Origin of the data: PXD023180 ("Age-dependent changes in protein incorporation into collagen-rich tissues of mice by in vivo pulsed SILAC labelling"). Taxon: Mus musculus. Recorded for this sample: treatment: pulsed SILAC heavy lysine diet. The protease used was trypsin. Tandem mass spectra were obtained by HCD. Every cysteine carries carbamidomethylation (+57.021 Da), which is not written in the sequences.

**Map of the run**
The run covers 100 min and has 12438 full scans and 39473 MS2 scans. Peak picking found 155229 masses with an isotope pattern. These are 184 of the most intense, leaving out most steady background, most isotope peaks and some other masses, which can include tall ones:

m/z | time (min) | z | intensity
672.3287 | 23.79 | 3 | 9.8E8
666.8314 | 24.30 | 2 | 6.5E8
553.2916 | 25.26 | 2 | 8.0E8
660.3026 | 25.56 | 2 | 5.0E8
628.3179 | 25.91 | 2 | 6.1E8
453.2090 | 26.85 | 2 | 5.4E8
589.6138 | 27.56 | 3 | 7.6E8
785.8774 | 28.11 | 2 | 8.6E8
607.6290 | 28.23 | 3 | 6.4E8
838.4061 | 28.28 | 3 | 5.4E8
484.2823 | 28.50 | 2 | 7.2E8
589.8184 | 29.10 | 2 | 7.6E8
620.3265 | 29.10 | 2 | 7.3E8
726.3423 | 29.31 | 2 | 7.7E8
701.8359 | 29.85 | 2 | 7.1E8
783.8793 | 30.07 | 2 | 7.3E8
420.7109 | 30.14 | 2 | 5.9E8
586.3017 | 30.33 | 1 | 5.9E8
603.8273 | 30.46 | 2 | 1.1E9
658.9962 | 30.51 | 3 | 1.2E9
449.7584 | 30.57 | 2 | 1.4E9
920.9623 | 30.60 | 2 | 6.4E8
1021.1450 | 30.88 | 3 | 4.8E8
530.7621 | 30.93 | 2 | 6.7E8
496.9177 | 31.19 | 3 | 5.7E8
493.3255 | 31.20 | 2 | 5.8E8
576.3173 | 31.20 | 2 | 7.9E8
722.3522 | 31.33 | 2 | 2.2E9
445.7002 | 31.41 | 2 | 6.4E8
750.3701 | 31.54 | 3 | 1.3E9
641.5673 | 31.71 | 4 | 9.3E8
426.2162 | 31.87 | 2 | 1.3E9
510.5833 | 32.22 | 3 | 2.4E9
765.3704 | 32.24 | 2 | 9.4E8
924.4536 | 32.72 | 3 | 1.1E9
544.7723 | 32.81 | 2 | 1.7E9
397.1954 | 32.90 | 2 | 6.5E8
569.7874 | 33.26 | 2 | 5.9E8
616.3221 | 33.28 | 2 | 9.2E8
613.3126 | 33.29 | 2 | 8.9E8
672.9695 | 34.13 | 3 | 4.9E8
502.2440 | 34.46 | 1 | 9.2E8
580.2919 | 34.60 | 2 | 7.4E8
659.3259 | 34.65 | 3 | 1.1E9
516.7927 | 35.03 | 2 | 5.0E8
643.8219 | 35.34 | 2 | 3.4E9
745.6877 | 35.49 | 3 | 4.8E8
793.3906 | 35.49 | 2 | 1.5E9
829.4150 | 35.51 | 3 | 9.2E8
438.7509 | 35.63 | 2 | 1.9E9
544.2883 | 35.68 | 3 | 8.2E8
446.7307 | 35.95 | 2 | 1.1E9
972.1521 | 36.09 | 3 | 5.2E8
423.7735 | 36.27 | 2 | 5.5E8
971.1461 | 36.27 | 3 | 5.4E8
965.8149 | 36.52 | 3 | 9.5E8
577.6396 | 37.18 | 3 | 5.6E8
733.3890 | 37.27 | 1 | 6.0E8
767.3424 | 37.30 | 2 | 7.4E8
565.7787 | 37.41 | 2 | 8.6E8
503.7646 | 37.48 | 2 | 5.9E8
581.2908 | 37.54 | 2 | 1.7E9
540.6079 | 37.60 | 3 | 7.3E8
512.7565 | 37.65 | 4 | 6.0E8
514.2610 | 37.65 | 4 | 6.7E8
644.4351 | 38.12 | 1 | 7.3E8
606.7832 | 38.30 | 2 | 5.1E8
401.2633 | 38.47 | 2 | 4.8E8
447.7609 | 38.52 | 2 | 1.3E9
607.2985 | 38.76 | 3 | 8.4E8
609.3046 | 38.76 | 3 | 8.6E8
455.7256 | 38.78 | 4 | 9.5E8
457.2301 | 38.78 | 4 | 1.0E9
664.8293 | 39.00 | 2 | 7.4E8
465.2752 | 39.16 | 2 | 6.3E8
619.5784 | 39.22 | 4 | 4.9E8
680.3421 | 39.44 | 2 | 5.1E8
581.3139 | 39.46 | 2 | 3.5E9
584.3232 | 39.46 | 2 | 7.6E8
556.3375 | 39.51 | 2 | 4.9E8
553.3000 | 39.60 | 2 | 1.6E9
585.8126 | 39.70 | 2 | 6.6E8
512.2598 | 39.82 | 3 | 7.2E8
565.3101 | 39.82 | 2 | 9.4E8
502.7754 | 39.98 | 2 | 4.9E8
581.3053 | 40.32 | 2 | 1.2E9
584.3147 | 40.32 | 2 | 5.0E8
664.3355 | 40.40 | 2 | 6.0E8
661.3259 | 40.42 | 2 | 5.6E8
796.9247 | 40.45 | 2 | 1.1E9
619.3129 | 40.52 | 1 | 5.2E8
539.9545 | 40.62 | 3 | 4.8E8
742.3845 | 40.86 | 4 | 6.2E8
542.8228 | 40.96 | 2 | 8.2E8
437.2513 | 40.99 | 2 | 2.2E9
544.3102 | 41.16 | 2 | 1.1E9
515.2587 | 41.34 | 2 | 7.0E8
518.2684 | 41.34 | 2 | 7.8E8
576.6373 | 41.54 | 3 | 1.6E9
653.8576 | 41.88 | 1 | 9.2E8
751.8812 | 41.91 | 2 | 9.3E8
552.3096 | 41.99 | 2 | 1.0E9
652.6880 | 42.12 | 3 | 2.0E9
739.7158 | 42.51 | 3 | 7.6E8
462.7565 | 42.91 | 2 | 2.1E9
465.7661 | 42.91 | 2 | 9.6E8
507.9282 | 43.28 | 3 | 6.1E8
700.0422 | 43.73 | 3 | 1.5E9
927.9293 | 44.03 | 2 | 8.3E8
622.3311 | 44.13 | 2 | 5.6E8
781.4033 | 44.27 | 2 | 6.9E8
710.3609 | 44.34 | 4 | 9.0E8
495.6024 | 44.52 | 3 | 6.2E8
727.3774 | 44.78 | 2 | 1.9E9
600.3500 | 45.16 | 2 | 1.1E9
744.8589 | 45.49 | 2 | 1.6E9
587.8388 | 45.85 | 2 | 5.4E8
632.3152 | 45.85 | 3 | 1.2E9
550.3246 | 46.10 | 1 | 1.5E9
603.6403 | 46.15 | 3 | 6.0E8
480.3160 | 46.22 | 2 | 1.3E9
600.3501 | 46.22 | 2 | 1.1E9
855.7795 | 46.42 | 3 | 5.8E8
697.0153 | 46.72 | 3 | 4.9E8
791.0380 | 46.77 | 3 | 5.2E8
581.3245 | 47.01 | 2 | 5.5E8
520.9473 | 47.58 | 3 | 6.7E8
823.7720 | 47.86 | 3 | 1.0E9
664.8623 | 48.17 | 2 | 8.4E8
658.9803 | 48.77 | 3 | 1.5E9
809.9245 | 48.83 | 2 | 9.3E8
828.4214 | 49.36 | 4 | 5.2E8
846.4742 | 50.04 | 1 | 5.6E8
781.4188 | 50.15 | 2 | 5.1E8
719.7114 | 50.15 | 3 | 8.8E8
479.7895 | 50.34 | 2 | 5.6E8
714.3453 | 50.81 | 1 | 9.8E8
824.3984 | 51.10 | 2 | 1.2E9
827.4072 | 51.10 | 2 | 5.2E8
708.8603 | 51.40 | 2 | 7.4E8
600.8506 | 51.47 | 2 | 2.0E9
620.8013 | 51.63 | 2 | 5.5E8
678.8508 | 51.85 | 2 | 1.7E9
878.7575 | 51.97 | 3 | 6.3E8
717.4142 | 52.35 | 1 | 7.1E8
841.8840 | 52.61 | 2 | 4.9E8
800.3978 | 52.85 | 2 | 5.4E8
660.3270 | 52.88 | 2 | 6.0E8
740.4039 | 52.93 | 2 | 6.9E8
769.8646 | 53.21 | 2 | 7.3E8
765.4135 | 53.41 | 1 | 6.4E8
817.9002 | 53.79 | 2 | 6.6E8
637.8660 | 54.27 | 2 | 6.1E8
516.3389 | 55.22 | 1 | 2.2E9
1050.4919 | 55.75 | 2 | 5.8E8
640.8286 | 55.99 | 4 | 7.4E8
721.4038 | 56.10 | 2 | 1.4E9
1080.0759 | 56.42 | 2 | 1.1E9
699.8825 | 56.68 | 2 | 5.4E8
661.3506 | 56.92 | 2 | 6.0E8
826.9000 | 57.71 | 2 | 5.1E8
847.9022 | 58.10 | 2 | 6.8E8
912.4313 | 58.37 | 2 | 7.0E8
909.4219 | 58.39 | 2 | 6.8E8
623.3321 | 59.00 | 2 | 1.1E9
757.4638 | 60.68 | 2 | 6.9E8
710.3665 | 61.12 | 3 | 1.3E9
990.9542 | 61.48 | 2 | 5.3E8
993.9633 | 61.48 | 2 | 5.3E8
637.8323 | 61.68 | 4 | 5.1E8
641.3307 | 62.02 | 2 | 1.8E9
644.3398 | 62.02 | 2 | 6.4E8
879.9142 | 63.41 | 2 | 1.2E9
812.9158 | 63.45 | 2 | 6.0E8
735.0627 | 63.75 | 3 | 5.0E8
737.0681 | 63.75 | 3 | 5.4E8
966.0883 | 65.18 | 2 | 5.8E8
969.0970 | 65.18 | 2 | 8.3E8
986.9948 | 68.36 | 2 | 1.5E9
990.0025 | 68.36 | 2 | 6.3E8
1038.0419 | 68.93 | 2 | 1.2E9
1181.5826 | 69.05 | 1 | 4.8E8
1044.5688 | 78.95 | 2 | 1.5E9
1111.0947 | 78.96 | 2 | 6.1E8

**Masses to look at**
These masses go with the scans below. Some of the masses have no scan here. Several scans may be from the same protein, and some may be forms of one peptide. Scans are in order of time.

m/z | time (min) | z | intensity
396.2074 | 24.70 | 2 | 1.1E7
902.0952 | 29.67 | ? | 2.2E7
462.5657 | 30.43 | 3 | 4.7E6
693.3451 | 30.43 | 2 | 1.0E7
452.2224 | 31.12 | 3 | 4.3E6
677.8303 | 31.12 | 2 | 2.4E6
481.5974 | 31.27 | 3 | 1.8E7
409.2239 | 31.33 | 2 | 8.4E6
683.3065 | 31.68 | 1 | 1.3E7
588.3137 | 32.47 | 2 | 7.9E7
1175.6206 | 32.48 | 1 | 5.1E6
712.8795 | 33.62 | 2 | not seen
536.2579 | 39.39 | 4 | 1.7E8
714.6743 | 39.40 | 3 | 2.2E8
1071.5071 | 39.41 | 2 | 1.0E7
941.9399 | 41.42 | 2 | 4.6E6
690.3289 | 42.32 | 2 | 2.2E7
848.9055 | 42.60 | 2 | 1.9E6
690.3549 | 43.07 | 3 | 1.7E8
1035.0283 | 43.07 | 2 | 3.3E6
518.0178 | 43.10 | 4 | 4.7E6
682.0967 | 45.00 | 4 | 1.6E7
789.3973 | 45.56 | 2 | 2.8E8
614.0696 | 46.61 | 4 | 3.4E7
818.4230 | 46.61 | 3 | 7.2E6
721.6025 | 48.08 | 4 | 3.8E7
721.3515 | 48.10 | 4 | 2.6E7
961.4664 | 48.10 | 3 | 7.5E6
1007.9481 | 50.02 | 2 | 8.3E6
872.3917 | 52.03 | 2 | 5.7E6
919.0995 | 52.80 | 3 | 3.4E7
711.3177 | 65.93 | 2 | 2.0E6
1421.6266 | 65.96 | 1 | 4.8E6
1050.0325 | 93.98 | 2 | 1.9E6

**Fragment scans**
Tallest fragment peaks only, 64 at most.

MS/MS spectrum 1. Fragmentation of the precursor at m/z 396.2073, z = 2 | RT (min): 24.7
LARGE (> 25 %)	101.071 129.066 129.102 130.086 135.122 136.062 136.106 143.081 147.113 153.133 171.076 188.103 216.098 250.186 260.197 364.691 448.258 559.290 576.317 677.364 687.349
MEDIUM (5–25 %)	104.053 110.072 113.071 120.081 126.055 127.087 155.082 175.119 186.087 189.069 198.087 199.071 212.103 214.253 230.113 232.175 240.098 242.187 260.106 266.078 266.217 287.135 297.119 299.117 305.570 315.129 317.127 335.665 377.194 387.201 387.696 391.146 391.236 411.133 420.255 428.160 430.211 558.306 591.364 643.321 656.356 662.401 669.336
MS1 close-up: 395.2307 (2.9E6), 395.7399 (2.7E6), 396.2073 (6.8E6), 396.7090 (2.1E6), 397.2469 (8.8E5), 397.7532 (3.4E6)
Top hit: NTQGMLK (confidence 0.99)
Assigned peaks:
y1: 147.113
y2: 260.197
y3: 391.236
y4: 448.258
y5: 576.317
y6: 677.364
b2: 216.098
y1-H2O: 129.102
y1-NH3: 130.086
y2-H2O: 242.187
y5-NH3: 559.290
b2-H2O: 198.087
b2-NH3: 199.071
a2: 188.103
prec-H2O++: 387.201
prec-NH3++: 387.696
internal TQG: 287.135
internal QGM: 317.127
internal QGML: 430.211
imm. Q: 101.071
imm. M: 104.053

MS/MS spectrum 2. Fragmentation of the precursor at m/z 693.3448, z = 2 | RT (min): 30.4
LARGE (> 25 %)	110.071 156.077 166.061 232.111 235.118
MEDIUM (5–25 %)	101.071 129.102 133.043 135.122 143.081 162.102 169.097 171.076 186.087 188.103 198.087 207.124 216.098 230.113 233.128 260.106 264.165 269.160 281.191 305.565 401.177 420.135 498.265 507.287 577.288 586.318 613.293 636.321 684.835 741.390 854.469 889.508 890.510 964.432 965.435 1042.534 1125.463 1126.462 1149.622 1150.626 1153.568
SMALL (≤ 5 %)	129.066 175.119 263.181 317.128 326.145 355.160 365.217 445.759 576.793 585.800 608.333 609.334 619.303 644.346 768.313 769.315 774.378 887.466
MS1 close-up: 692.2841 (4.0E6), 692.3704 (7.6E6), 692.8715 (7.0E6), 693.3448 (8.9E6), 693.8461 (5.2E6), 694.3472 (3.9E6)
Against scan 1, the neutral mass is about 594.27 Da heavier. The peaks in common include scan 1's b2. Shifted by that mass: that scan's y1 to 741.390 (y6 here), y2 to 854.469 (y7 here), y4 to 1042.534 (y9 here).
Top hit: NTQGMLKDTQLH (confidence 0.99)
Assigned peaks:
y1: 156.077
y2: 269.160
y4: 498.265
y5: 613.293
y6: 741.390
y7: 854.469
y9: 1042.534
y10++: 585.800
y11++: 636.321
b2: 216.098
b4: 401.177
y10-NH3: 1153.568
y10-H2O++: 576.793
y10-NH3++: 577.288
b2-H2O: 198.087
b3-H2O: 326.145
a2: 188.103
prec-NH3++: 684.835
internal QGM: 317.128
imm. Q: 101.071
imm. H: 110.071

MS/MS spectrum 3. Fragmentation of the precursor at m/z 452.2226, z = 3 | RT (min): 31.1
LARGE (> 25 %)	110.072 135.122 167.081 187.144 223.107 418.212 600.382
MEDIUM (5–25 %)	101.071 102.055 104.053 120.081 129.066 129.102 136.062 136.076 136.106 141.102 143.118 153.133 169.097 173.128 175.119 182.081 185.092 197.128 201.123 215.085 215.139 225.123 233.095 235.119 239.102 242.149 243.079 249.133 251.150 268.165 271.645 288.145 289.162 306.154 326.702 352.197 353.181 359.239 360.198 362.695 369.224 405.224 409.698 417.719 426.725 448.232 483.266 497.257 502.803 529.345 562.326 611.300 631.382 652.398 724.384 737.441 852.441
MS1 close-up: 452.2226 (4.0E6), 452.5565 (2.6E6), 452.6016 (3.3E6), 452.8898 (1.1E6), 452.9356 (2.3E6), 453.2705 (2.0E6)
Top hit: EMEIQLNHANR (confidence 0.99)
Assigned peaks:
y1: 175.119
y2: 289.162
y3: 360.198
y4: 497.257
y4++: 249.133
y5: 611.300
y5++: 306.154
y6: 724.384
y6++: 362.695
y7: 852.441
y7++: 426.725
y8++: 483.266
y7-NH3++: 418.212
b2-H2O: 243.079
a1: 102.055
a2: 233.095
imm. Q: 101.071
imm. M: 104.053
imm. H: 110.072

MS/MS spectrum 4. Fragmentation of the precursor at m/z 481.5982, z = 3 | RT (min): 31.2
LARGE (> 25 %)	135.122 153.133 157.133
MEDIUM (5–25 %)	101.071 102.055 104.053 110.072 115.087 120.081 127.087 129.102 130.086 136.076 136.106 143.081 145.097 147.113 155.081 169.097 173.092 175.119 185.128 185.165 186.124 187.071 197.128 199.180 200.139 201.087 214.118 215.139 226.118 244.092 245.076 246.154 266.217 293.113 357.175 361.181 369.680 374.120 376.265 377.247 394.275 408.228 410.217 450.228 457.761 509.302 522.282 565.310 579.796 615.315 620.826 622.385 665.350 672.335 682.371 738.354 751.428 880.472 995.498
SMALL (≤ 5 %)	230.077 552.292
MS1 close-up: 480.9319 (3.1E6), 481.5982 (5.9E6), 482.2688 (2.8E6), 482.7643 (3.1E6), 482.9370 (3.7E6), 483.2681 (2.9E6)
Top hit: IAEK(+6.02)DEEIDQLK(+6.02) (confidence 0.99)
Assigned peaks:
y1: 153.133
y2: 266.217
y3: 394.275
y4: 509.302
y5: 622.385
y6: 751.428
y7: 880.472
y8: 995.498
y9++: 565.310
y11++: 665.350
b2: 185.128
y1-H2O: 135.122
y1-NH3: 136.106
y3-H2O: 376.265
y3-NH3: 377.247
y10-H2O++: 620.826
a2: 157.133
internal IDQ: 357.175
internal DEE: 374.120
internal AEK(+6.02)D: 450.228
imm. Q: 101.071
imm. E: 102.055

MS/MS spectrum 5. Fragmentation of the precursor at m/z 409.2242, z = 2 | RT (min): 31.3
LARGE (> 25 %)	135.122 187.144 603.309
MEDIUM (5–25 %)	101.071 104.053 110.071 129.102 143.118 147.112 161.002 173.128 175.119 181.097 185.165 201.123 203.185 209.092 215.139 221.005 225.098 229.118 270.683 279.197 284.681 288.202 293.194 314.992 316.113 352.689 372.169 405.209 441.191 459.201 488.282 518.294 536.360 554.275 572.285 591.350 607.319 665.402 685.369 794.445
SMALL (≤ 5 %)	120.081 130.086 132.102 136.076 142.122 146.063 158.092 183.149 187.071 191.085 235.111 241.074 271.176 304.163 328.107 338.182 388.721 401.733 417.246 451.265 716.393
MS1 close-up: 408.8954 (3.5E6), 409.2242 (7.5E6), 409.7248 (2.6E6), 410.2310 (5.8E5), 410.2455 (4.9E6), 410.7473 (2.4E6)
Top hit: TLDAEIR (confidence 0.99)
Assigned peaks:
y1: 175.119
y2: 288.202
y3: 417.246
y4: 488.282
y5: 603.309
y6: 716.393
b2: 215.139
y1-NH3: 158.092
y2-NH3: 271.176
a2: 187.144
internal DAE: 316.113

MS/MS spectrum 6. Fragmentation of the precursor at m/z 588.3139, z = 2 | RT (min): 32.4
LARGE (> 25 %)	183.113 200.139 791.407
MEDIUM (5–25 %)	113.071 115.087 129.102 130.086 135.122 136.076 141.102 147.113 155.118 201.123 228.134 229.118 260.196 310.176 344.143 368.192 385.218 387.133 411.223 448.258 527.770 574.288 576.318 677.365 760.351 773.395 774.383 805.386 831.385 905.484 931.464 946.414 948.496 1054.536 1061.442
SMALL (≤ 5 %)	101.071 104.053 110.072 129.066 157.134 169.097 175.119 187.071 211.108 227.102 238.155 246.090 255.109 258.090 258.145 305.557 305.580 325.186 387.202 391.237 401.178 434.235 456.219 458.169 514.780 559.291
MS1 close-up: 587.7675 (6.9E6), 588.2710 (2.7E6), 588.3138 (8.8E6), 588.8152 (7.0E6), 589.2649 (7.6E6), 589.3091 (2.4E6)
Against scan 1, the neutral mass is about 384.21 Da heavier. Recurring here: that scan's y1, y2, y3, y4, y5 and y6.
Top hit: NLR(+0.98)NTQGMLK (confidence 0.90)
Assigned peaks:
y1: 147.113
y2: 260.196
y3: 391.237
y4: 448.258
y5: 576.318
y6: 677.365
y7: 791.407
y8: 948.496
b2: 228.134
b3: 385.218
y1-H2O: 129.102
y1-NH3: 130.086
y5-NH3: 559.291
y7-H2O: 773.395
y7-NH3: 774.383
y7-H2O++: 387.202
y8-NH3: 931.464
b2-NH3: 211.108
b3-NH3: 368.192
a2: 200.139
internal NTQG: 401.178
imm. Q: 101.071
imm. M: 104.053

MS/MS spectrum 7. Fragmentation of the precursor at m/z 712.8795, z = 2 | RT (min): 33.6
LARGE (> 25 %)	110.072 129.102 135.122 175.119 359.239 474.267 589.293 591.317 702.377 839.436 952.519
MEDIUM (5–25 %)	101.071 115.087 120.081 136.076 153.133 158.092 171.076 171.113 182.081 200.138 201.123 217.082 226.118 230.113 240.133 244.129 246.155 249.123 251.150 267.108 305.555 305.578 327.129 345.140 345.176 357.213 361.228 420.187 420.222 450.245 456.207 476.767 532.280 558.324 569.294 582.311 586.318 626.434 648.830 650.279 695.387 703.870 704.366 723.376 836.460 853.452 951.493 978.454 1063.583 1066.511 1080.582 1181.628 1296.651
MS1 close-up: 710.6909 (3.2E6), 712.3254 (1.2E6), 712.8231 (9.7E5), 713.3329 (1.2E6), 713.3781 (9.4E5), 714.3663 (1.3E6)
Top hit: KDTQLHLDDALR (confidence 0.99)
Assigned peaks:
y1: 175.119
y3: 359.239
y4: 474.267
y5: 589.293
y6: 702.377
y7: 839.436
y7++: 420.222
y8: 952.519
y8++: 476.767
y9: 1080.582
y10: 1181.628
y10++: 591.317
y11: 1296.651
y11++: 648.830
b2: 244.129
b3: 345.176
b5: 586.318
b6: 723.376
b7: 836.460
b8: 951.493
b9: 1066.511
y1-NH3: 158.092
y9-NH3++: 532.280
y10-H2O++: 582.311
b2-H2O: 226.118
b4-NH3: 456.207
b5-NH3: 569.294
a5: 558.324
a6: 695.387
prec-H2O++: 703.870
prec-NH3++: 704.366
internal DT: 217.082
internal TQ: 230.113
internal LH: 251.150
internal DTQ-H2O: 327.129
internal DTQ: 345.140
imm. Q: 101.071
imm. H: 110.072

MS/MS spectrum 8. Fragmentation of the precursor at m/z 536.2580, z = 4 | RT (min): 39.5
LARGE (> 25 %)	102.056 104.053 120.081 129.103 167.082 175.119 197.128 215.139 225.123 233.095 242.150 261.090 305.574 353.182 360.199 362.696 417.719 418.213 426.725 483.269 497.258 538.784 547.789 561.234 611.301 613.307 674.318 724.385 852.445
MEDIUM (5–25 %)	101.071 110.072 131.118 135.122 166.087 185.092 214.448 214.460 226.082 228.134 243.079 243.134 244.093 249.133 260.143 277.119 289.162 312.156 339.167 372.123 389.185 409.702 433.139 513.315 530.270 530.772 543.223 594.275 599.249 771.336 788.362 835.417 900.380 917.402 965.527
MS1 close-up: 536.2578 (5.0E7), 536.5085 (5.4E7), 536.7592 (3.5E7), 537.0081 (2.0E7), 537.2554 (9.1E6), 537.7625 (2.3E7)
Relative to scan 3, the neutral mass is about 787.36 Da heavier. The peaks in common include that scan's y4, y4++, y5, y6, y6++, y7, y7++ and y8++.
Top hit: KMEGDLNEMEIQLNHANR (confidence 0.99)
Assigned peaks:
y1: 175.119
y2: 289.162
y3: 360.199
y4: 497.258
y4++: 249.133
y5: 611.301
y6: 724.385
y6++: 362.696
y7: 852.445
y7++: 426.725
y8: 965.527
y8++: 483.269
y9++: 547.789
y10++: 613.307
b2: 260.143
b3: 389.185
b5: 561.234
b6: 674.318
b7: 788.362
b8: 917.402
y5-NH3: 594.275
y7-NH3: 835.417
y7-NH3++: 418.213
y9-H2O++: 538.784
b5-H2O: 543.223
b7-NH3: 771.336
b8-NH3: 900.380
internal EI-CO: 215.139
internal EI-H2O: 225.123
internal NE-H2O: 226.082
internal LN: 228.134
internal ME-CO: 233.095
internal IQ: 242.150
internal ME-H2O: 243.079
internal EI: 243.134
internal NE: 244.093
internal ME: 261.090
internal MEGD: 433.139
imm. Q: 101.071
imm. E: 102.056
imm. M: 104.053
imm. H: 110.072

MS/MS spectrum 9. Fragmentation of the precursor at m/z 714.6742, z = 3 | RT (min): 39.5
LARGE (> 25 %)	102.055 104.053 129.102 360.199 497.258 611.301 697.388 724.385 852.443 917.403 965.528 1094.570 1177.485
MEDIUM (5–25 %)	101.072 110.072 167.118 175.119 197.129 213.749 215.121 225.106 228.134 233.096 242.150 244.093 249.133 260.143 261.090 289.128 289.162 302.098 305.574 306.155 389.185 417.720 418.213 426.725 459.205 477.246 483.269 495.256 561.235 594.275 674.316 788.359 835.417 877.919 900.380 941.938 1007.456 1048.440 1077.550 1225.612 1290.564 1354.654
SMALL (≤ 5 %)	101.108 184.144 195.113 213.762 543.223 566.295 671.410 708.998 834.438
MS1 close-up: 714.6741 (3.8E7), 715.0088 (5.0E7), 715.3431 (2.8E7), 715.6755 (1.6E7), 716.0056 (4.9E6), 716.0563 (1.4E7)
Same neutral mass as scan 8, in a different charge state and at about the same time. The peaks in common include that scan's y4, y4++, y5, y6, y7, y7++, y8 and y8++.
Top hit: KMEGDLNEMEIQLNHANR (confidence 0.99)
Assigned peaks:
y1: 175.119
y2: 289.162
y3: 360.199
y4: 497.258
y4++: 249.133
y5: 611.301
y5++: 306.155
y6: 724.385
y7: 852.443
y7++: 426.725
y8: 965.528
y8++: 483.269
y9: 1094.570
y10: 1225.612
y11: 1354.654
y16++: 941.938
y17++: 1007.456
b2: 260.143
b3: 389.185
b5: 561.235
b6: 674.316
b7: 788.359
b8: 917.403
b8++: 459.205
b9: 1048.440
b10: 1177.485
b11: 1290.564
y5-NH3: 594.275
y7-NH3: 835.417
y7-NH3++: 418.213
y9-NH3: 1077.550
b5-H2O: 543.223
b8-NH3: 900.380
a1: 101.108
prec-NH3+++: 708.998
internal LN: 228.134
internal ME-CO: 233.096
internal IQ: 242.150
internal NE: 244.093
internal ME: 261.090
internal EGD: 302.098
imm. Q: 101.072
imm. E: 102.055
imm. M: 104.053
imm. H: 110.072

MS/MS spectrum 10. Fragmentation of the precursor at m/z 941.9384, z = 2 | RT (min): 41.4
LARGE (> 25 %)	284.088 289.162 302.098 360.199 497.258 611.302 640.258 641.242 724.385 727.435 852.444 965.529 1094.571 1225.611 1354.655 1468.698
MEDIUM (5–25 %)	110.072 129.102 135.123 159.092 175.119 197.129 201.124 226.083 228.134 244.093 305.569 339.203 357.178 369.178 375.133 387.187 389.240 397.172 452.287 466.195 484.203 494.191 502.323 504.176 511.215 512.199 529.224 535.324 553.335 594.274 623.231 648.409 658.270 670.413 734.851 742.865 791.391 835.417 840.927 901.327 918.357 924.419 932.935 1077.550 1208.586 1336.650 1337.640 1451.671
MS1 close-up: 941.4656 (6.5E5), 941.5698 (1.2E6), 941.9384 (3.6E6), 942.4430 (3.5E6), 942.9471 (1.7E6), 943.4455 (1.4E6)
Against scan 9, this peptide measures about 259.14 Da lighter. The peaks in common include scan 9's y4, y5, y6, y7, y8, y9, y10 and y11. Moved by the same mass: scan 9's b5 to 302.098 (b3 here), b7 to 529.224 (b5 here), b8 to 658.270 (b6 here), b10 to 918.357 (b8 here).
Top hit: EGDLNEMEIQLNHANR (confidence 0.99)
Assigned peaks:
y1: 175.119
y2: 289.162
y3: 360.199
y4: 497.258
y5: 611.302
y6: 724.385
y7: 852.444
y8: 965.529
y9: 1094.571
y10: 1225.611
y11: 1354.655
y12: 1468.698
y12++: 734.851
y13++: 791.391
b3: 302.098
b5: 529.224
b6: 658.270
b8: 918.357
y5-NH3: 594.274
y7-NH3: 835.417
y9-NH3: 1077.550
y10-NH3: 1208.586
y11-H2O: 1336.650
y12-NH3: 1451.671
b3-H2O: 284.088
b4-H2O: 397.172
b5-H2O: 511.215
b5-NH3: 512.199
b6-H2O: 640.258
b6-NH3: 641.242
b8-NH3: 901.327
prec-H2O++: 932.935
internal NE-H2O: 226.083
internal LN: 228.134
internal NE: 244.093
internal LNE: 357.178
internal NEM: 375.133
internal NEME: 504.176
imm. H: 110.072

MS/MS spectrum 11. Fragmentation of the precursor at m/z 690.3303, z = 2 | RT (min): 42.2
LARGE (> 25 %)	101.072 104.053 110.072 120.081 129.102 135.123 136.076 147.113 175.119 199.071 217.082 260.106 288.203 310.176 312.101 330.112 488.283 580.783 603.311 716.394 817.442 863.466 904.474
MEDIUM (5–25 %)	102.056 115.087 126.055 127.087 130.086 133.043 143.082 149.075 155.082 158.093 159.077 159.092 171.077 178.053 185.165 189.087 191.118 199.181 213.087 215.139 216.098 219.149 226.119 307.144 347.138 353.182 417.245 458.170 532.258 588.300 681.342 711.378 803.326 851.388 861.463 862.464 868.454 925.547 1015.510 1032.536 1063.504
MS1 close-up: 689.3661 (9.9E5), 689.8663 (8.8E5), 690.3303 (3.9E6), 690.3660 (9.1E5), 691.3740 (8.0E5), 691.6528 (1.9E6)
Against scan 5, the neutral mass is about 562.21 Da heavier. Shared peaks include that scan's y1, y2, y3, y4, y5 and y6.
Top hit: ESMQSTLDAEIR (confidence 0.99)
Assigned peaks:
y1: 175.119
y2: 288.203
y3: 417.245
y4: 488.283
y5: 603.311
y6: 716.394
y7: 817.442
y8: 904.474
y9: 1032.536
b2: 217.082
y1-NH3: 158.093
y9-NH3: 1015.510
b2-H2O: 199.071
b3-H2O: 330.112
b4-H2O: 458.170
a1: 102.056
a2: 189.087
internal TL: 215.139
internal QS: 216.098
internal MQ: 260.106
internal SMQ: 347.138
imm. Q: 101.072
imm. M: 104.053

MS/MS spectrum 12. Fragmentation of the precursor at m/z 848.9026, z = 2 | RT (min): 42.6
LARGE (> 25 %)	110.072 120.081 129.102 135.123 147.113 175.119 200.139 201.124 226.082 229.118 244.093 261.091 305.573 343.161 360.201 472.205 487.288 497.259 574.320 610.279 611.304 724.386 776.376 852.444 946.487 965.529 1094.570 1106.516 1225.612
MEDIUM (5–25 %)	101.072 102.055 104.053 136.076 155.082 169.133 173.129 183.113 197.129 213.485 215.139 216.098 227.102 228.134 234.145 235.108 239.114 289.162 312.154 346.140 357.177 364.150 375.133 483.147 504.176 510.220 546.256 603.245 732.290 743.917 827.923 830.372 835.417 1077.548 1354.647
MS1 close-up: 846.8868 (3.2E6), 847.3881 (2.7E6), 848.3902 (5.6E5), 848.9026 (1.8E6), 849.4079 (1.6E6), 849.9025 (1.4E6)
Against scan 10, this peptide measures about 186.07 Da lighter. Shared peaks include that scan's y4, y5, y6, y7, y8, y9, y10 and y11. Shifted by that mass: scan 10's b5 to 343.161 (b3 here), b6 to 472.205 (b4 here), b8 to 732.290 (b6 here).
Top hit: DLNEMEIQLNHANR (confidence 0.99)
Assigned peaks:
y1: 175.119
y2: 289.162
y3: 360.201
y4: 497.259
y5: 611.304
y6: 724.386
y7: 852.444
y8: 965.529
y9: 1094.570
y10: 1225.612
y11: 1354.647
b2: 229.118
b3: 343.161
b4: 472.205
b5: 603.245
b6: 732.290
y7-NH3: 835.417
y9-NH3: 1077.548
a2: 201.124
internal LN-CO: 200.139
internal NE-CO: 216.098
internal NE-H2O: 226.082
internal LN: 228.134
internal NE: 244.093
internal EM: 261.091
internal LNE: 357.177
internal NEM: 375.133
internal NEME: 504.176
imm. Q: 101.072
imm. E: 102.055
imm. M: 104.053
imm. H: 110.072

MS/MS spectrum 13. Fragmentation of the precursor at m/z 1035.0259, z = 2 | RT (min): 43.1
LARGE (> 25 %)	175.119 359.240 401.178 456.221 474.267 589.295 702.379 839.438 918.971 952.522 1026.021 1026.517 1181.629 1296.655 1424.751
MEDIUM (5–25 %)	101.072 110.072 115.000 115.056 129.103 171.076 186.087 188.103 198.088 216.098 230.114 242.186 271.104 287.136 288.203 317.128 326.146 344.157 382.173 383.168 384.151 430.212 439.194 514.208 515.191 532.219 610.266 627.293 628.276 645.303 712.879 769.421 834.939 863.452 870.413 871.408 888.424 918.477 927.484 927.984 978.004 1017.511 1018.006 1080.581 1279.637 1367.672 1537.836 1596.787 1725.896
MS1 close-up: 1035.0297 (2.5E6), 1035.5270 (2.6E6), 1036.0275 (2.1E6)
Against scan 7, this peptide measures about 644.29 Da heavier. Shared peaks include that scan's y4, y5, y6, y7, y8, y9, y10 and y11. Moved by the same mass: scan 7's b2 to 888.424 (b8 here), b6 to 1367.672 (b12 here).
Top hit: NTQGMLKDTQLHLDDALR (confidence 0.99)
Assigned peaks:
y1: 175.119
y2: 288.203
y3: 359.240
y4: 474.267
y5: 589.295
y6: 702.379
y7: 839.438
y8: 952.522
y9: 1080.581
y10: 1181.629
y11: 1296.655
y12: 1424.751
y12++: 712.879
y13: 1537.836
y13++: 769.421
y14++: 834.939
y15: 1725.896
y15++: 863.452
y16++: 927.484
y17++: 978.004
b2: 216.098
b3: 344.157
b4: 401.178
b5: 532.219
b6: 645.303
b8: 888.424
b12: 1367.672
y11-NH3: 1279.637
y16-H2O++: 918.477
y16-NH3++: 918.971
b2-H2O: 198.088
b3-H2O: 326.146
b4-H2O: 383.168
b4-NH3: 384.151
b5-H2O: 514.208
b5-NH3: 515.191
b6-H2O: 627.293
b6-NH3: 628.276
b8-H2O: 870.413
a2: 188.103
prec-H2O++: 1026.021
prec-NH3++: 1026.517
internal QG: 186.087
internal TQ: 230.114
internal LK: 242.186
internal TQG: 287.136
internal QGM: 317.128
internal QGML: 430.212
imm. Q: 101.072
imm. H: 110.072
y16++ 13C: 927.984

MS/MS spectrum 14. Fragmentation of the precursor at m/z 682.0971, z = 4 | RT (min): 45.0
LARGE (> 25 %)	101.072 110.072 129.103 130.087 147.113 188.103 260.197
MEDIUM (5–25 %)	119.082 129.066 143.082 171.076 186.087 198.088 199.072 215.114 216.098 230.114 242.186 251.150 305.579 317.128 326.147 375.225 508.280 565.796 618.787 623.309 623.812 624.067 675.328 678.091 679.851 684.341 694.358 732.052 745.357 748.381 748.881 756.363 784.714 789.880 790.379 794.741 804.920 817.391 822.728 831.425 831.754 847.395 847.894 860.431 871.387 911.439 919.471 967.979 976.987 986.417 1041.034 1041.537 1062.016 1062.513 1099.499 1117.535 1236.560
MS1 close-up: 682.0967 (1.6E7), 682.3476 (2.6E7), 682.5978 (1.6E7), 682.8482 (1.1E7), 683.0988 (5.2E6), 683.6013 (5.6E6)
Relative to scan 13, the neutral mass is about 656.32 Da heavier. Recurring here: that scan's b2. Shifted by that mass, divided by the ion's charge: that scan's y1 to 831.425 (y7 here), y12++ to 1041.034 (y18++ here).
Top hit: NTQGMLKDTQLHLDDALRGQDDLK (confidence 0.99)
Assigned peaks:
y1: 147.113
y2: 260.197
y3: 375.225
y6: 675.328
y7: 831.425
y9++: 508.280
y10++: 565.796
y11++: 623.309
y12++: 679.851
y13++: 748.381
y14++: 804.920
y16++: 919.471
y17++: 976.987
y18++: 1041.034
y18+++: 694.358
y19+++: 732.052
y21+++: 794.741
b2: 216.098
b10: 1117.535
b12++: 684.341
b22+++: 822.728
b23+++: 860.431
y1-H2O: 129.103
y1-NH3: 130.087
y2-H2O: 242.186
y17-H2O++: 967.979
b2-H2O: 198.088
b2-NH3: 199.072
b3-H2O: 326.147
b7-NH3: 756.363
b14-NH3++: 789.880
b15-NH3++: 847.395
a2: 188.103
internal QG: 186.087
internal TQ: 230.114
internal LH: 251.150
internal QGM: 317.128
imm. Q: 101.072
imm. H: 110.072
y11++ 13C: 623.812
y13++ 13C: 748.881
b14-NH3++ 13C: 790.379
b15-NH3++ 13C: 847.894
y18++ 13C: 1041.537

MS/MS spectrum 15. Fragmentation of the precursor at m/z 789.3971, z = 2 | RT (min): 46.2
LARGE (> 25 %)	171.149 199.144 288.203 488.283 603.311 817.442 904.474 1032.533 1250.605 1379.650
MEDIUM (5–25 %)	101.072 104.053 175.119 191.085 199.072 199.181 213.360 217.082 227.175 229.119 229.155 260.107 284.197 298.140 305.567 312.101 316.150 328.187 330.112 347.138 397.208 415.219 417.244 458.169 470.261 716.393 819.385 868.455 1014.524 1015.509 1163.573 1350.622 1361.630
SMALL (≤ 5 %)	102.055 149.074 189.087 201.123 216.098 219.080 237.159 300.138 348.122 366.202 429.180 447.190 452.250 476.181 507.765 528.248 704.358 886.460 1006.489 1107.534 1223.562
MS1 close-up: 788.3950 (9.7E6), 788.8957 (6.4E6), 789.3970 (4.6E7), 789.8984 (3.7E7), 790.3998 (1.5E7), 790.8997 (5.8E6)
Against scan 11, this peptide measures about 198.13 Da heavier. The peaks in common include scan 11's y2, y3, y4, y5, y6, y7, y8 and y9. Moved by the same mass: that scan's b2 to 415.219 (b4 here).
Top hit: VVESMQSTLDAEIR (confidence 0.99)
Assigned peaks:
y1: 175.119
y2: 288.203
y3: 417.244
y4: 488.283
y5: 603.311
y6: 716.393
y7: 817.442
y8: 904.474
y9: 1032.533
y10: 1163.573
y11: 1250.605
y12: 1379.650
b2: 199.144
b3: 328.187
b4: 415.219
y8-H2O: 886.460
y9-H2O: 1014.524
y9-NH3: 1015.509
y9-H2O++: 507.765
y12-H2O: 1361.630
b4-H2O: 397.208
b5-H2O: 528.248
a2: 171.149
internal ST: 189.087
internal SM-CO: 191.085
internal ES-H2O: 199.072
internal VE-CO: 201.123
internal QS: 216.098
internal ES: 217.082
internal SM: 219.080
internal VE: 229.119
internal MQ: 260.107
internal VES-H2O: 298.140
internal VES: 316.150
internal ESM-H2O: 330.112
internal SMQ: 347.138
internal ESM: 348.122
internal VESM: 447.190
internal ESMQ: 476.181
imm. Q: 101.072
imm. E: 102.055
imm. M: 104.053

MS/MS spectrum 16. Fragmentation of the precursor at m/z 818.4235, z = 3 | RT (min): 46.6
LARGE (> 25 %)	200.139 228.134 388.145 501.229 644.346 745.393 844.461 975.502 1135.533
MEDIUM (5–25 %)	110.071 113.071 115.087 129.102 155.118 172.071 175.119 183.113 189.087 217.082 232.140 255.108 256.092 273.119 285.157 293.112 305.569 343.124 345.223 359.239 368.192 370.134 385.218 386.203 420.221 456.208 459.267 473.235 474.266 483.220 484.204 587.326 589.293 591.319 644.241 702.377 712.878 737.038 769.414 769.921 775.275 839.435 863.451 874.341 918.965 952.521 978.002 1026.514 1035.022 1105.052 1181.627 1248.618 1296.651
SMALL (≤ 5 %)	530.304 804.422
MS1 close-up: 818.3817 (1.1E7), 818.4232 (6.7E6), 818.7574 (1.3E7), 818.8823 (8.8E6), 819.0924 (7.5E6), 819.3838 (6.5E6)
Compared with scan 13, this peptide measures about 384.21 Da heavier. The peaks in common include scan 13's y7, y8, y10, y11, y12++, y13++, y15++ and y17++.
Top hit: N(+0.98)LRNTQGMLKDTQLHLDDALR (confidence 0.85)
Assigned peaks:
y1: 175.119
y3: 359.239
y4: 474.266
y5: 589.293
y6: 702.377
y7: 839.435
y7++: 420.221
y8: 952.521
y10: 1181.627
y10++: 591.319
y11: 1296.651
y12++: 712.878
y13++: 769.414
y15++: 863.451
y17++: 978.002
y18++: 1035.022
b3: 385.218
y16-NH3++: 918.965
y18-NH3++: 1026.514
b3-NH3: 368.192
internal KDTQ: 473.235
imm. H: 110.071
y13++ 13C: 769.921

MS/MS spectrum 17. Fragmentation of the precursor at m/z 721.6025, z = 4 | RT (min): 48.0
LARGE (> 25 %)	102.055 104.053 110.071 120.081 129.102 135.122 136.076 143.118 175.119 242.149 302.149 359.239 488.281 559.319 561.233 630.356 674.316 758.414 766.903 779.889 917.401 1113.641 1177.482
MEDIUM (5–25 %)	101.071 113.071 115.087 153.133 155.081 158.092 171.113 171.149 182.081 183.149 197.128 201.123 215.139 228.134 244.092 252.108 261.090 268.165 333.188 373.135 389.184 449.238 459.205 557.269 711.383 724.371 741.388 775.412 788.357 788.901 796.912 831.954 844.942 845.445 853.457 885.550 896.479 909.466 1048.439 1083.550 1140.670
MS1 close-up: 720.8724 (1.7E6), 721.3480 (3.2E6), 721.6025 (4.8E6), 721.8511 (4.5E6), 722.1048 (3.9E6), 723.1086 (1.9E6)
Top hit: KMEGDLNEMEIQLNHAN(+0.98)RQAAEAIR picked at isotope +1 (confidence 0.35); alternatively KMEGDLNEMEIQLN(+0.98)HANRQAAEAIR picked at isotope +1 (confidence 0.35); alternatively KMEGDLNEMEIQ(+0.98)LNHANRQAAEAIR picked at isotope +1 (confidence 0.10); alternatively KMEGDLNEMEIQLNHANRQ(+0.98)AAEAIR picked at isotope +1 (confidence 0.05)
Assigned peaks, assuming the first:
y1: 175.119
y3: 359.239
y4: 488.281
y5: 559.319
y6: 630.356
y7: 758.414
y14++: 796.912
y15++: 853.457
b3: 389.184
b5: 561.233
b6: 674.316
b7: 788.357
b8: 917.401
b8++: 459.205
b9: 1048.439
b10: 1177.482
y1-NH3: 158.092
y7-NH3: 741.388
y10-NH3: 1083.550
y13-NH3++: 724.371
y15-NH3++: 844.942
y16-NH3++: 909.466
internal LN: 228.134
internal IQ: 242.149
internal NE: 244.092
internal NH: 252.108
internal ME: 261.090
imm. Q: 101.071
imm. E: 102.055
imm. M: 104.053
imm. H: 110.071
y15-NH3++ 13C: 845.445

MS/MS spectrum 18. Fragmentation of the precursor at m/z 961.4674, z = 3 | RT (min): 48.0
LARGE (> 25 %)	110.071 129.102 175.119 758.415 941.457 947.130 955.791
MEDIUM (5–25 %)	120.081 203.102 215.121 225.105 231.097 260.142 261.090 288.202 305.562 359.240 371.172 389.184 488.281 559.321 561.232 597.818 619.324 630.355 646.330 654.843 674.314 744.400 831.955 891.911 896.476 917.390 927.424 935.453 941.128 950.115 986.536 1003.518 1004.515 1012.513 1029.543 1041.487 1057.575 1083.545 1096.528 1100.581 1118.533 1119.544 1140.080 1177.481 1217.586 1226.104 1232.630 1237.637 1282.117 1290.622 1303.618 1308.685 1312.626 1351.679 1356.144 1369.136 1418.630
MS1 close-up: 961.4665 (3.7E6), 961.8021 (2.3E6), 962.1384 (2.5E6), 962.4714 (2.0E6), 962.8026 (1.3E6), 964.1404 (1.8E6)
Compared with scan 8, the neutral mass is about 740.38 Da heavier. The peaks in common include scan 8's b2, b3, b5, b6 and y1. Shifted by that mass, divided by the ion's charge: that scan's y2 to 1029.543 (y9 here), y3 to 1100.581 (y10 here), y4 to 1237.637 (y11 here), y4++ to 619.324 (y11++ here), y5 to 1351.679 (y12 here).
Top hit: KMEGDLNEMEIQLNHANR(+0.98)QAAEAIR (confidence 0.90)
Assigned peaks:
y1: 175.119
y2: 288.202
y3: 359.240
y4: 488.281
y5: 559.321
y6: 630.355
y7: 758.415
y9: 1029.543
y10: 1100.581
y11: 1237.637
y11++: 619.324
y12: 1351.679
b2: 260.142
b3: 389.184
b5: 561.232
b6: 674.314
b10: 1177.481
b12: 1418.630
b15++: 891.911
b16++: 927.424
y9-NH3: 1012.513
y10-NH3: 1083.545
y19-NH3++: 1096.528
y23-NH3++: 1303.618
y24-NH3++: 1369.136
b3-H2O: 371.172
prec-NH3+++: 955.791
internal ME: 261.090
imm. H: 110.071

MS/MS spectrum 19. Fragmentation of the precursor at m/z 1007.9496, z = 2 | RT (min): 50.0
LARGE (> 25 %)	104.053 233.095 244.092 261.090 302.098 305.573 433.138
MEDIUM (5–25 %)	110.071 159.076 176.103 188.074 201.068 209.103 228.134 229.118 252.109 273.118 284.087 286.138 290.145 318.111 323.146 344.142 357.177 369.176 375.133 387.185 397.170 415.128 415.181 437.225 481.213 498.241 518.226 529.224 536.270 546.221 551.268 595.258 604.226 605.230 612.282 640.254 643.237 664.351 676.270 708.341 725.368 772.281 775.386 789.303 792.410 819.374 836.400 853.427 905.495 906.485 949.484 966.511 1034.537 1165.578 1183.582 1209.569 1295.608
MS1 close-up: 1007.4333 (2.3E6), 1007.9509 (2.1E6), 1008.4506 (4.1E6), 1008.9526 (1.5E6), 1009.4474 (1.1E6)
Top hit: MEGDLNEMEIQLNHANR(+0.98) (confidence 0.90)
Assigned peaks:
y1: 176.103
y2: 290.145
y4: 498.241
y5: 612.282
y6: 725.368
y7: 853.427
y8: 966.511
b2: 261.090
b3: 318.111
b4: 433.138
b5: 546.221
b7: 789.303
y1-NH3: 159.076
y2-NH3: 273.118
y4-NH3: 481.213
y5-NH3: 595.258
y6-NH3: 708.341
y7-NH3: 836.400
y8-NH3: 949.484
y10-NH3: 1209.569
b4-H2O: 415.128
b6-NH3: 643.237
b7-NH3: 772.281
a2: 233.095
a5: 518.226
internal HA: 209.103
internal LN: 228.134
internal DL: 229.118
internal NE: 244.092
internal NH: 252.109
internal EGD-H2O: 284.087
internal GDL: 286.138
internal EGD: 302.098
internal NHA: 323.146
internal LNE: 357.177
internal NEM: 375.133
internal EGDL: 415.181
imm. M: 104.053
imm. H: 110.071

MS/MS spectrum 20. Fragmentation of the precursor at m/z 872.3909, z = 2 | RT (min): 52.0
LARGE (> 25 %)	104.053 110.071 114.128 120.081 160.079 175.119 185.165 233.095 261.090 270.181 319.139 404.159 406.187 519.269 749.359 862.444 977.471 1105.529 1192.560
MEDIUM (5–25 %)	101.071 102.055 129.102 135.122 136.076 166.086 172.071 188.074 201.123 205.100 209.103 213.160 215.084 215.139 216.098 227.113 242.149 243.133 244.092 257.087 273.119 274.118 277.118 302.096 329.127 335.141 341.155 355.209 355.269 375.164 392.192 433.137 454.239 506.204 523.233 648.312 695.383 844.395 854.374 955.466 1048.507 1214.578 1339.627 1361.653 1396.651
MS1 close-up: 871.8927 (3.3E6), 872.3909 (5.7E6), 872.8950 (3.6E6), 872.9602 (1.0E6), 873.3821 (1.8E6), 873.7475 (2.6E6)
Against scan 19, this peptide measures about 271.12 Da lighter. The peaks in common include that scan's b2 and b4. Moved by the same mass: that scan's y6 to 454.239 (y4 here), y8 to 695.383 (y6 here).
Top hit: MEGDLNEMEIQLNHA (confidence 0.90)
Assigned peaks:
y2: 227.113
y3: 341.155
y4: 454.239
y6: 695.383
y8: 955.466
b2: 261.090
b4: 433.137
y2-H2O: 209.103
a2: 233.095
imm. Q: 101.071
imm. E: 102.055
imm. M: 104.053
imm. H: 110.071

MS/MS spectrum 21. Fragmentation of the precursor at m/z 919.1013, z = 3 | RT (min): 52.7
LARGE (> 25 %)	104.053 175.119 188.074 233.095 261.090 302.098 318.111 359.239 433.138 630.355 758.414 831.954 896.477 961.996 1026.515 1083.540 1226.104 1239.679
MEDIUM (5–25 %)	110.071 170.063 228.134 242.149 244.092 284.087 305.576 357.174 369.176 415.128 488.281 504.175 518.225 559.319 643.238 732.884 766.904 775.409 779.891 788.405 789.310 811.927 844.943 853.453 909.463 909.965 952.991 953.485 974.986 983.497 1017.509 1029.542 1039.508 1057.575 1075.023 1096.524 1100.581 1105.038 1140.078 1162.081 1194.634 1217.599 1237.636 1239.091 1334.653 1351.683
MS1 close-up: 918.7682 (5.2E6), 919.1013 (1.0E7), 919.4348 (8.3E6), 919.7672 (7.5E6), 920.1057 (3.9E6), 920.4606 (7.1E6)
Top hit: MEGDLNEMEIQLNHAN(+0.98)RQAAEAIR picked at isotope +1 (confidence 0.70); alternatively MEGDLNEMEIQLNHANRQ(+0.98)AAEAIR picked at isotope +1 (confidence 0.20)
Assigned peaks, assuming the first:
y1: 175.119
y3: 359.239
y4: 488.281
y5: 559.319
y6: 630.355
y7: 758.414
y9: 1029.542
y10: 1100.581
y11: 1237.636
y12: 1351.683
y13++: 732.884
y15++: 853.453
y17++: 983.497
y19++: 1105.038
b2: 261.090
b3: 318.111
b4: 433.138
b7: 789.310
y12-NH3: 1334.653
y14-NH3++: 788.405
y15-NH3++: 844.943
y16-NH3++: 909.463
y17-NH3++: 974.986
y18-NH3++: 1039.508
y19-NH3++: 1096.524
y22-NH3++: 1239.091
b4-H2O: 415.128
b6-NH3: 643.238
a2: 233.095
internal LN: 228.134
internal IQ: 242.149
internal NE: 244.092
internal EGD-H2O: 284.087
internal EGD: 302.098
internal LNE: 357.174
internal NEME: 504.175
imm. M: 104.053
imm. H: 110.071
y16-NH3++ 13C: 909.965

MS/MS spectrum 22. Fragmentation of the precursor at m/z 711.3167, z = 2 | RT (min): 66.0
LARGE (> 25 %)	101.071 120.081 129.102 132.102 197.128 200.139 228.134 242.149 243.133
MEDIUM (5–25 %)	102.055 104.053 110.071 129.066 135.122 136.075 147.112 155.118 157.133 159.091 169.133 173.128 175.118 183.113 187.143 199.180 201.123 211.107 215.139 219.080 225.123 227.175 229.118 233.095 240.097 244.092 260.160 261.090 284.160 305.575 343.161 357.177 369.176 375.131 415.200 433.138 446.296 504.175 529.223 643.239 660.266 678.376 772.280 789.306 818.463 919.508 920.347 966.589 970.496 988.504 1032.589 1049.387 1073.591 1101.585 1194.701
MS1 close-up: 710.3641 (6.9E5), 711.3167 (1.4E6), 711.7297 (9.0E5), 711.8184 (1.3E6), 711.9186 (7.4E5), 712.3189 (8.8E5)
Against scan 19, this peptide measures about 593.27 Da lighter. Recurring here: scan 19's b2, b4 and b7. Moved by the same mass: scan 19's y6 to 132.102 (y1 here), y7 to 260.160 (y2 here).
Top hit: MEGDLNEMEIQL (confidence 0.99)
Assigned peaks:
y1: 132.102
y2: 260.160
b2: 261.090
b4: 433.138
b6: 660.266
b7: 789.306
b8: 920.347
b9: 1049.387
y2-H2O: 242.149
y2-NH3: 243.133
b6-NH3: 643.239
b7-NH3: 772.280
a2: 233.095
internal DLN: 343.161
internal LNE: 357.177
internal NEM: 375.131
internal NEME: 504.175
imm. Q: 101.071
imm. E: 102.055
imm. M: 104.053

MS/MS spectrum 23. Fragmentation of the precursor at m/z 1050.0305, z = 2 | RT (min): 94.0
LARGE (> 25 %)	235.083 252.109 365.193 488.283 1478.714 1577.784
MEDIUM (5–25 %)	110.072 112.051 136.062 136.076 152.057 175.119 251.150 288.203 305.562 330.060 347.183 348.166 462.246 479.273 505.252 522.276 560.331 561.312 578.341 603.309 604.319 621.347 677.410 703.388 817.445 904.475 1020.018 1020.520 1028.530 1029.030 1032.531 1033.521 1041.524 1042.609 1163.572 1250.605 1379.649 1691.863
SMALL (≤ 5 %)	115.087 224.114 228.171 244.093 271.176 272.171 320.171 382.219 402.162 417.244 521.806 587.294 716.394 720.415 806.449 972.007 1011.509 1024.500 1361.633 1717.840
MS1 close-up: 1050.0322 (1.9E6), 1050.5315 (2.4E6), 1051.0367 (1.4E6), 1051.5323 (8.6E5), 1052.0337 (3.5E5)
Top hit: NHIR(+0.98)VVESMQSTLDAEIR (confidence 0.45); alternatively NHLR(+0.98)VVESMQSTLDAEIR (confidence 0.45)
Leucine and isoleucine cannot be told apart here.
Assigned peaks, assuming the first:
y1: 175.119
y2: 288.203
y3: 417.244
y4: 488.283
y5: 603.309
y6: 716.394
y7: 817.445
y8: 904.475
y9: 1032.531
y10: 1163.572
y11: 1250.605
y12: 1379.649
y13: 1478.714
y14: 1577.784
b2: 252.109
b3: 365.193
b4: 522.276
b5: 621.347
b6: 720.415
y2-NH3: 271.176
y12-H2O: 1361.633
y15-NH3: 1717.840
b2-NH3: 235.083
b3-H2O: 347.183
b3-NH3: 348.166
b4-NH3: 505.252
b5-NH3: 604.319
b6-NH3: 703.388
a2: 224.114
prec-NH3++: 1041.524
internal HI: 251.150
imm. H: 110.072

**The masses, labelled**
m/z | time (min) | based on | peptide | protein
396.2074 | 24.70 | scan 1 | NTQGMLK | Myh4
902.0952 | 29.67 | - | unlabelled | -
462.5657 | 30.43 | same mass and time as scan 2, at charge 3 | NTQGMLKDTQLH | Myh4
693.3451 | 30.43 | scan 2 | NTQGMLKDTQLH | Myh4
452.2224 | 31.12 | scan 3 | EMEIQLNHANR | Myh4 (or a close relative)
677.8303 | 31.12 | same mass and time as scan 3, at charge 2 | EMEIQLNHANR | Myh4 (or a close relative)
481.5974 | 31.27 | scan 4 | IAEK(+6.02)DEEIDQLK(+6.02) | Myh4 (or a close relative)
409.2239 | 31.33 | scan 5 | TLDAEIR | Myh4 (or a close relative)
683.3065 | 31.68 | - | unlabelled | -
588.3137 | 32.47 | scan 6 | NLR(+0.98)NTQGMLK | Myh4
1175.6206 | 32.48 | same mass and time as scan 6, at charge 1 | NLR(+0.98)NTQGMLK | Myh4
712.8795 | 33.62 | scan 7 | KDTQLHLDDALR | Myh4 (or a close relative)
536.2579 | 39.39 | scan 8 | KMEGDLNEMEIQLNHANR | Myh4 (or a close relative)
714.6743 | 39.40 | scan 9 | KMEGDLNEMEIQLNHANR | Myh4 (or a close relative)
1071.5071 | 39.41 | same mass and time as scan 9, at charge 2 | KMEGDLNEMEIQLNHANR | Myh4 (or a close relative)
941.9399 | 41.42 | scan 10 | EGDLNEMEIQLNHANR | Myh4 (or a close relative)
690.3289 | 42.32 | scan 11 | ESMQSTLDAEIR | Myh4 (or a close relative)
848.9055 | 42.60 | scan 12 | DLNEMEIQLNHANR | Myh4 (or a close relative)
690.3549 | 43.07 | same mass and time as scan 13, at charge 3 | NTQGMLKDTQLHLDDALR | Myh4
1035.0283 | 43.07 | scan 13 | NTQGMLKDTQLHLDDALR | Myh4
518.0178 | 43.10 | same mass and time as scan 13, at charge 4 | NTQGMLKDTQLHLDDALR | Myh4
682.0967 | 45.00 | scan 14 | NTQGMLKDTQLHLDDALRGQDDLK | Myh4
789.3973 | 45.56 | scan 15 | VVESMQSTLDAEIR | Myh4 (or a close relative)
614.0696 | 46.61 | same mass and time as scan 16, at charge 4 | N(+0.98)LRNTQGMLKDTQLHLDDALR | Myh4
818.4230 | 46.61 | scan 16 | N(+0.98)LRNTQGMLKDTQLHLDDALR | Myh4
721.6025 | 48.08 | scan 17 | KMEGDLNEMEIQLNHAN(+0.98)RQAAEAIR picked at isotope +1 (uncertain) | Myh4
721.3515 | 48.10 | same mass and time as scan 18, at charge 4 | KMEGDLNEMEIQLNHANR(+0.98)QAAEAIR | Myh4
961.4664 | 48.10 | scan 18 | KMEGDLNEMEIQLNHANR(+0.98)QAAEAIR | Myh4
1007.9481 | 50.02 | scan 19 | MEGDLNEMEIQLNHANR(+0.98) | Myh4 (or a close relative)
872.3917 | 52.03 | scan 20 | MEGDLNEMEIQLNHA | Myh4 (or a close relative)
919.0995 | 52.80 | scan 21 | MEGDLNEMEIQLNHAN(+0.98)RQAAEAIR picked at isotope +1 (uncertain) | Myh4
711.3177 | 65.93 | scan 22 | MEGDLNEMEIQL | Myh4 (or a close relative)
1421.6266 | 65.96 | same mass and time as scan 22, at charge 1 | MEGDLNEMEIQL | Myh4 (or a close relative)
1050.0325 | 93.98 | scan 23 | NHIR(+0.98)VVESMQSTLDAEIR (I or L uncertain) | Myh4 (or a close relative)

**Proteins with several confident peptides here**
- Scans 1, 2, 3, 4, 5, 6, 7, 8, 9, 10, 11, 12, 13, 14, 15, 16, 17, 18, 19, 20, 21, 22 and 23: 21 peptides of Myosin-4 (Myh4, Q5SX39). These scans cover residues 1580-1591, 1593-1610 and 1621-1672 of its 1939 residues. 13 of the peptides could also come from a close relative.